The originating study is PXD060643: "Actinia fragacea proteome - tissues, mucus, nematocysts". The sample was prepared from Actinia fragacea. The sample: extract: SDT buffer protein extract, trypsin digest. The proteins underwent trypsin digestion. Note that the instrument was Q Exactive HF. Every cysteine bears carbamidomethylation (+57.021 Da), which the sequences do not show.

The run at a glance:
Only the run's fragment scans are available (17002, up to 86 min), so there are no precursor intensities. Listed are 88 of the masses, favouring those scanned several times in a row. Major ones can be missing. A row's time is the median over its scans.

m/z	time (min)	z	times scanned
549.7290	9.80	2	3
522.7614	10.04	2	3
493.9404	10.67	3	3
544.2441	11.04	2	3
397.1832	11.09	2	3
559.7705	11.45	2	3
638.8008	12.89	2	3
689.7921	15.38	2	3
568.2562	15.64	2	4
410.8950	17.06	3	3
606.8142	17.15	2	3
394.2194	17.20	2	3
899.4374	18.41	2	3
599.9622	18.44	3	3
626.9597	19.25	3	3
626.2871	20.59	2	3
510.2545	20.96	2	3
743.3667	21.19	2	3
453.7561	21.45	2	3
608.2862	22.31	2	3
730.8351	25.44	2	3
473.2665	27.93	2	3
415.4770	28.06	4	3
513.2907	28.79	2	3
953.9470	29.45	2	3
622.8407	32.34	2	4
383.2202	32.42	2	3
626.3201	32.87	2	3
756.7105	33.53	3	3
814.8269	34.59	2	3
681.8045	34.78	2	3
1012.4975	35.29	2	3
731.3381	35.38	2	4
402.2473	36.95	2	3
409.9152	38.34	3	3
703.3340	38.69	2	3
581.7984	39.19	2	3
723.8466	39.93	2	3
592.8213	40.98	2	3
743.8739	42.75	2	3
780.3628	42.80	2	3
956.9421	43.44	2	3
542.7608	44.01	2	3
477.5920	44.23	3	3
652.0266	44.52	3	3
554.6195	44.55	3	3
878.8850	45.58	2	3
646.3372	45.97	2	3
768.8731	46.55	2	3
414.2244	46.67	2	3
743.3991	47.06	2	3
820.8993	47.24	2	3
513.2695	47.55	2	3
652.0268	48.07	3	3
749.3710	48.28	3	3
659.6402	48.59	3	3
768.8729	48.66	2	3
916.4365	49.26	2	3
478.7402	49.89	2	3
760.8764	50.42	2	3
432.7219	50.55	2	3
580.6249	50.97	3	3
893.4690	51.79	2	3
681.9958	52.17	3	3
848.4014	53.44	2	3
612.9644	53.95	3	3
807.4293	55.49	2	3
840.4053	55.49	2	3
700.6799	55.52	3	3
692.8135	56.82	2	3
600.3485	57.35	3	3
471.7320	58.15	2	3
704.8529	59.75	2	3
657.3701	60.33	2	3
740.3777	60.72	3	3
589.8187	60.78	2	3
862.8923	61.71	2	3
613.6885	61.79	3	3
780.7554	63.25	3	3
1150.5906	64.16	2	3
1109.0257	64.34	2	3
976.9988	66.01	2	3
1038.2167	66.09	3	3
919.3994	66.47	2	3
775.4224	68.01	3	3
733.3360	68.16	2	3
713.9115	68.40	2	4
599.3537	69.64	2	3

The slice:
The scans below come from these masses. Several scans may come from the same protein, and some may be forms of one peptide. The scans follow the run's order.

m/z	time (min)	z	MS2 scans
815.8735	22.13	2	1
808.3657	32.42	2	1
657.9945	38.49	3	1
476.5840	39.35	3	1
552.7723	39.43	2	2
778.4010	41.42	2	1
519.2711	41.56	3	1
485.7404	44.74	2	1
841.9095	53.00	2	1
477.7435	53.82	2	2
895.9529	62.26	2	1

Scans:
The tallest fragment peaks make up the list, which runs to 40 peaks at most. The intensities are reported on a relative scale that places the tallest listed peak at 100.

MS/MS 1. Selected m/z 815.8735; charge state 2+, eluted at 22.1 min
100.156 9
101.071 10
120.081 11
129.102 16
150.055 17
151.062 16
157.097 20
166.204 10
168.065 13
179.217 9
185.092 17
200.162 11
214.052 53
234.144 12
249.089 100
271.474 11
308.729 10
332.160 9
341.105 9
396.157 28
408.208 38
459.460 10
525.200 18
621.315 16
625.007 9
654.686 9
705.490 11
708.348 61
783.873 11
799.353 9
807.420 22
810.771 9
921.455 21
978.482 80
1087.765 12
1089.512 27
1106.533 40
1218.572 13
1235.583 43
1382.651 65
Peak annotations: b2 (249.089); y10 (978.482); y13 (1382.651); y7 (708.348); y12 (1235.583); y11 (1106.533); y4 (408.208); b3 (396.157); y11-NH3 (1089.512); y8 (807.420); y9 (921.455); b4 (525.200); b2-CH4SO (185.092); y6 (621.315); y1-H2O (129.102); y2 (234.144); parent-CH4SO++ (783.873); Imm-F (120.081); Imm-Q (101.071); b3-CH4SO (332.160)
Hits: {"TM[+15.9949]FEQGNVSNVSSSK": "very strong"}
Protein: Uncharacterized protein LOC116287130 isoform X1 (LOC116287130, A0A6P8HAV6, Actinia tenebrosa)

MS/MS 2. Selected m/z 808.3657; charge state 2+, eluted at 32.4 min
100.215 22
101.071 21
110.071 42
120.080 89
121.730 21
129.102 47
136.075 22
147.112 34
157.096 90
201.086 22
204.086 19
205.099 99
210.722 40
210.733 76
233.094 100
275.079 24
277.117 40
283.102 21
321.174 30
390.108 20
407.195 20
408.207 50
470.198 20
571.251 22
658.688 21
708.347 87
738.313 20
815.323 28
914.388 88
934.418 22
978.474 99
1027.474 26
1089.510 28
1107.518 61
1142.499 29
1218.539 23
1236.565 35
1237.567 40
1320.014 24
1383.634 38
Compared with scan 1, the neutral mass is about 15.02 Da lighter. Recurring here: that scan's y4, y7 and y10.
Peak annotations: b2 (233.094); y10 (978.474); a2 (205.099); Imm-F (120.080); y7 (708.347); y11 (1107.518); y4 (408.207); y1-H2O (129.102); int FE (277.117); y12 isotope (1237.567); y13 (1383.634); y12 (1236.565); y1 (147.112); y3 (321.174); y11-H2O (1089.510); y12-H2O (1218.539)
Hits: {"TMFEQ[+0.9840]GNVSNVSSSK": "very strong"}
Protein: Uncharacterized protein LOC116287130 isoform X1 (LOC116287130, A0A6P8HAV6, Actinia tenebrosa)

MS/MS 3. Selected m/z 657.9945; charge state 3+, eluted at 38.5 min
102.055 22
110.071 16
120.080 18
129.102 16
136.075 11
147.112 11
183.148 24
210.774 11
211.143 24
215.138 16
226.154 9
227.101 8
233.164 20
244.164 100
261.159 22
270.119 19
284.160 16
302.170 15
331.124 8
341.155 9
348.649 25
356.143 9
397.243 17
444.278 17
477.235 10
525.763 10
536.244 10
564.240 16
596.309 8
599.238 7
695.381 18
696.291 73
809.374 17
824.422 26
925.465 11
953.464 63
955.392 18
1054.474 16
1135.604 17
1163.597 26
Peak annotations: nothing assigned
Hits: no reliable match

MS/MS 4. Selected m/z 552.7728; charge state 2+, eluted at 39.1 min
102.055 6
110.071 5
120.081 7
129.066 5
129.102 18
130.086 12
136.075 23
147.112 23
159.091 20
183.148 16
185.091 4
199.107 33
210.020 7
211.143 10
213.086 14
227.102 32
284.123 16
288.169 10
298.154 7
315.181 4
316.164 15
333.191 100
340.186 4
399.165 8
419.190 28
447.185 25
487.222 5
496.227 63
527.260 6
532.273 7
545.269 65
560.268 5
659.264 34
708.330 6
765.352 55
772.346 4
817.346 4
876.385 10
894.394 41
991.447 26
Peak annotations: y2 (333.191); y4 (545.269); y8++ (496.227); y6 (765.352); y7 (894.394); int PEGYPD (659.264); int PE-CO (199.107); int PE (227.102); y8 (991.447); int PEGY (447.185); Imm-Y (136.075); y1 (147.112); Imm-W (159.091); y1-H2O (129.102); a2 (183.148); int PEG (284.123); y2-NH3 (316.164); int PD (213.086); y1-NH3 (130.086); b2 (211.143); y7-H2O (876.385); int PDW (399.165); a5 (532.273); y4-H2O (527.260); y5 (708.330); Imm-E (102.055); y8-H2O++ (487.222); b5 (560.268); b7 (772.346); y2-H2O (315.181); int PD-CO (185.091); b3 (340.186)
Hits: {"IPEGYPDWK": "very strong"}
Protein: Alanine--glyoxylate aminotransferase (LOC116300507, A0A6P8ICF4, Actinia tenebrosa)

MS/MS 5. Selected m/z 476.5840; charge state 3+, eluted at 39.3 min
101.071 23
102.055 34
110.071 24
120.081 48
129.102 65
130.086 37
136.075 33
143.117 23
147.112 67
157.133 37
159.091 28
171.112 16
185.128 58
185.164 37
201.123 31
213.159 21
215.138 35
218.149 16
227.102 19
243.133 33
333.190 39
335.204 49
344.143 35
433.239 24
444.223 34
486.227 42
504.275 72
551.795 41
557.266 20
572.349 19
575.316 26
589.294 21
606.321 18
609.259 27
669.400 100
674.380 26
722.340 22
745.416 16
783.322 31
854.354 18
Peak annotations: y5 (504.275); y1 (147.112); y1-H2O (129.102); y1-NH3 (130.086); b3 (344.143); Imm-E (102.055); a2 (201.123); y7 (674.380); y4 (433.239); Imm-Q (101.071); y2 (218.149); y8 (745.416)
Hits: {"IDDLPEAGIASQAK": "very strong"}
Protein: Uncharacterized protein LOC116287130 isoform X1 (LOC116287130, A0A6P8HAV6, Actinia tenebrosa)

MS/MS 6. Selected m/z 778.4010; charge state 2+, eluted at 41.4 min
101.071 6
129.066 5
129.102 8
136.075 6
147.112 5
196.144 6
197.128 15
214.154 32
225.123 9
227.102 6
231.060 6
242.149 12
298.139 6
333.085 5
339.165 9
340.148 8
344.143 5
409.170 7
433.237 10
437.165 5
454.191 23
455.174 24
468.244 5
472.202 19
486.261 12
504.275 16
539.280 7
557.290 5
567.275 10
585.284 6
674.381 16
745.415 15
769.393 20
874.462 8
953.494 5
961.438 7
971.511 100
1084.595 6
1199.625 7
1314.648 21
Compared with scan 5, this peptide measures about 128.06 Da heavier. Shared peaks include scan 5's y1, y4, y5, y7 and y8. Shifted by that mass: that scan's b3 to 472.202 (b4 here).
Peak annotations: y10 (971.511); a2 (214.154); b4-NH3 (455.174); b4-H2O (454.191); y13 (1314.648); parent-H2O++ (769.393); b4 (472.202); y7 (674.381); y5 (504.275); y8 (745.415); y10++ (486.261); b2 (242.149); b5-H2O (567.275); y4 (433.237); b3-H2O (339.165); b2-NH3 (225.123); y9 (874.462); y1-H2O (129.102); b3-NH3 (340.148); y12 (1199.625); int PEAGIA (539.280); int DD (231.060); y11 (1084.595); int PEA (298.139); a1 (101.071); b5 (585.284); int PE (227.102); y10-H2O (953.494); int PEAGI (468.244); y1 (147.112); int IDD (344.143); a5 (557.290); int AG (129.066)
Hits: {"QIDDLPEAGIASQAK": "very strong"}
Protein: Uncharacterized protein LOC116287130 isoform X1 (LOC116287130, A0A6P8HAV6, Actinia tenebrosa)

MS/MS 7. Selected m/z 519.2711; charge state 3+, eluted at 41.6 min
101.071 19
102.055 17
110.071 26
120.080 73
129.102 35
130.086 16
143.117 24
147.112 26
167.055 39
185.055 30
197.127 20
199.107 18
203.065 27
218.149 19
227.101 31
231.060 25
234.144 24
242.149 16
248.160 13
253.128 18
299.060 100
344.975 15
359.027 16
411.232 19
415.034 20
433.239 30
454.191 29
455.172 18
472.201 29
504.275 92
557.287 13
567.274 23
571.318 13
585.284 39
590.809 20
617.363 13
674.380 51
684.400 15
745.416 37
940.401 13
Same neutral mass as scan 6, in a different charge state and at about the same time. The peaks in common include that scan's b2, b4, b5, y1, y4, y5, y7 and y8.
Peak annotations: y5 (504.275); y7 (674.380); b5 (585.284); y8 (745.416); y1-H2O (129.102); int PE (227.101); y4 (433.239); b4-H2O (454.191); b4 (472.201); int DD-CO (203.065); y1 (147.112); int DD (231.060); b5-H2O (567.274); y2 (218.149); a1 (101.071); b4-NH3 (455.172); int PE-CO (199.107); Imm-E (102.055); y1-NH3 (130.086); b2 (242.149); y6 (617.363); a5 (557.287)
Hits: {"QIDDLPEAGIASQAK": "very strong"}
Protein: Uncharacterized protein LOC116287130 isoform X1 (LOC116287130, A0A6P8HAV6, Actinia tenebrosa)

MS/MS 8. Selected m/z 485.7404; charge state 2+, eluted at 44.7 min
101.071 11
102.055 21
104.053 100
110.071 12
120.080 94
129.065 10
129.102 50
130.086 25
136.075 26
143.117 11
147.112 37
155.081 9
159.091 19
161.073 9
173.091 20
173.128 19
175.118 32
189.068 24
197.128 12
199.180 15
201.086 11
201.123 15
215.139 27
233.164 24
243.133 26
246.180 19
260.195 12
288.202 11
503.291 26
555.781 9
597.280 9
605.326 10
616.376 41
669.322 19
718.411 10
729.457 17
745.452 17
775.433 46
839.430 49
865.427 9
Peak annotations: Imm-M (104.053); Imm-F (120.080); y1-H2O (129.102); y7 (839.430); y7-CH4SO (775.433); y1 (147.112); y1-NH3 (130.086); b2 (189.068); Imm-E (102.055); y5 (669.322); y2 (246.180); y6-CH4SO (718.411); y5-CH4SO (605.326); a2 (161.073)
Hits: {"MGLEM[+15.9949]FVK": "very strong"}
Protein: Alanine--glyoxylate aminotransferase (LOC116300507, A0A6P8ICF4, Actinia tenebrosa)

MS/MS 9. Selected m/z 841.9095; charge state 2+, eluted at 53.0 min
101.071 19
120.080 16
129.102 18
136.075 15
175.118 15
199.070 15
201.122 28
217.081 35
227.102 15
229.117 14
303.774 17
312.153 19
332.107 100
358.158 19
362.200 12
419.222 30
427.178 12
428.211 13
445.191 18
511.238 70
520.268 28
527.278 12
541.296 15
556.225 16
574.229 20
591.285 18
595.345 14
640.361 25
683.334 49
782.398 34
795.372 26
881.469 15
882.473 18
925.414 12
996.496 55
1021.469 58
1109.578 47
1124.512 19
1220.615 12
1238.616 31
Peak annotations: b3 (332.107); y9 (996.496); y6 (683.334); y10 (1109.578); b2 (217.081); y7 (782.398); y11 (1238.616); y4 (419.222); int DL-CO (201.122); y5 (520.268); b5 (574.229); Imm-Q (101.071); int DLE (358.158); y1-H2O (129.102); b4 (445.191); b5-H2O (556.225); y8 (881.469); b2-H2O (199.070); Imm-Y (136.075); int DL (229.117); b4-H2O (427.178); y11-H2O (1220.615); y3 (362.200)
Hits: {"TDDLELDVVYTGSQK": "very strong"}
Protein: Alanine--glyoxylate aminotransferase (LOC116300507, A0A6P8ICF4, Actinia tenebrosa)

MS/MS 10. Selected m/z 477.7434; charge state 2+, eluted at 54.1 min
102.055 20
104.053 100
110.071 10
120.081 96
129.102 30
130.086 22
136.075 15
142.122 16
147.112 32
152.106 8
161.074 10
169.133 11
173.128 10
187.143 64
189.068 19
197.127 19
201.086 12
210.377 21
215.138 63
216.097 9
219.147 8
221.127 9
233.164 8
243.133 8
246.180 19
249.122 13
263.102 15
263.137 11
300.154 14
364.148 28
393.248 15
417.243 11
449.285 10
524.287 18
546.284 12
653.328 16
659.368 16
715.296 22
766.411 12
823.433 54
Against scan 8, this peptide measures about 15.99 Da lighter. The peaks in common include scan 8's b2, y1 and y2. Shifted by that mass: that scan's y5 to 653.328, y7 to 823.433.
Peak annotations: Imm-M (104.053); Imm-F (120.081); int LE-CO (215.138); y7 (823.433); y1 (147.112); y1-H2O (129.102); y1-NH3 (130.086); Imm-E (102.055); b2 (189.068); y2 (246.180); y4 (524.287); y5 (653.328); y3 (393.248); int GLE (300.154); y6 (766.411); a2 (161.074); int LE (243.133)
Hits: {"MGLEMFVK": "very strong"}
Protein: Alanine--glyoxylate aminotransferase (LOC116300507, A0A6P8ICF4, Actinia tenebrosa)

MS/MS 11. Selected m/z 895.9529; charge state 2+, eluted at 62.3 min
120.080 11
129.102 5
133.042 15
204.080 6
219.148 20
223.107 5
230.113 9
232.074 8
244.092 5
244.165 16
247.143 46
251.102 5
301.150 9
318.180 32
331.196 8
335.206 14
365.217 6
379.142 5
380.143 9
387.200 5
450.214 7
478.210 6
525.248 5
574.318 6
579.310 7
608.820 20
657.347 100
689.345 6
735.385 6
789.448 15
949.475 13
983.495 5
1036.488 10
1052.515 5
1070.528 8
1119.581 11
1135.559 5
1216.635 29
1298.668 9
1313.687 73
Peak annotations: y12++ (657.347); y12 (1313.687); b2 (247.143); b3 (318.180); y11 (1216.635); a2 (219.148); y11++ (608.820); y2 (244.165); Imm-C(cam) (133.042); y7 (789.448); y8 (949.475); Imm-F (120.080); y10 (1119.581); y3 (331.196); int AC (232.074); a4 (450.214); y5 (579.310); b4 (478.210); int AC-CO (204.080); int PPGI (365.217); y1-H2O (129.102); int PPGIC (525.248); int FAC (379.142)
Hits: {"VFACPPGICPITFSPK": "very strong"}
Protein: Alanine--glyoxylate aminotransferase (LOC116300507, A0A6P8ICF4, Actinia tenebrosa)

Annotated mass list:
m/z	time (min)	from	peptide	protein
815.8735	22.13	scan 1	TM[+15.9949]FEQGNVSNVSSSK	Uncharacterized protein LOC116287130 isoform X1 (A0A6P8HAV6)
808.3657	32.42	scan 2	TMFEQ[+0.9840]GNVSNVSSSK	Uncharacterized protein LOC116287130 isoform X1 (A0A6P8HAV6)
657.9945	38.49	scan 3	unassigned	-
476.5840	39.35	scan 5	IDDLPEAGIASQAK	Uncharacterized protein LOC116287130 isoform X1 (A0A6P8HAV6)
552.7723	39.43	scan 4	IPEGYPDWK	Alanine--glyoxylate aminotransferase (A0A6P8ICF4)
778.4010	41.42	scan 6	QIDDLPEAGIASQAK	Uncharacterized protein LOC116287130 isoform X1 (A0A6P8HAV6)
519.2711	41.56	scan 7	QIDDLPEAGIASQAK	Uncharacterized protein LOC116287130 isoform X1 (A0A6P8HAV6)
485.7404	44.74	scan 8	MGLEM[+15.9949]FVK	Alanine--glyoxylate aminotransferase (A0A6P8ICF4)
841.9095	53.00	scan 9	TDDLELDVVYTGSQK	Alanine--glyoxylate aminotransferase (A0A6P8ICF4)
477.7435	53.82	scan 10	MGLEMFVK	Alanine--glyoxylate aminotransferase (A0A6P8ICF4)
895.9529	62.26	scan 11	VFACPPGICPITFSPK	Alanine--glyoxylate aminotransferase (A0A6P8ICF4)

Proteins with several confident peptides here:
- Scans 1, 2, 5, 6 and 7: 3 peptides of Uncharacterized protein LOC116287130 isoform X1 (LOC116287130, A0A6P8HAV6, Actinia tenebrosa). These scans cover residues 112-126 and 190-204 of its 892 residues.
- Scans 4, 8, 9, 10 and 11: 4 peptides of Alanine--glyoxylate aminotransferase (LOC116300507, A0A6P8ICF4, Actinia tenebrosa). These scans cover residues 199-229, 309-316 and 330-338 of its 396 residues.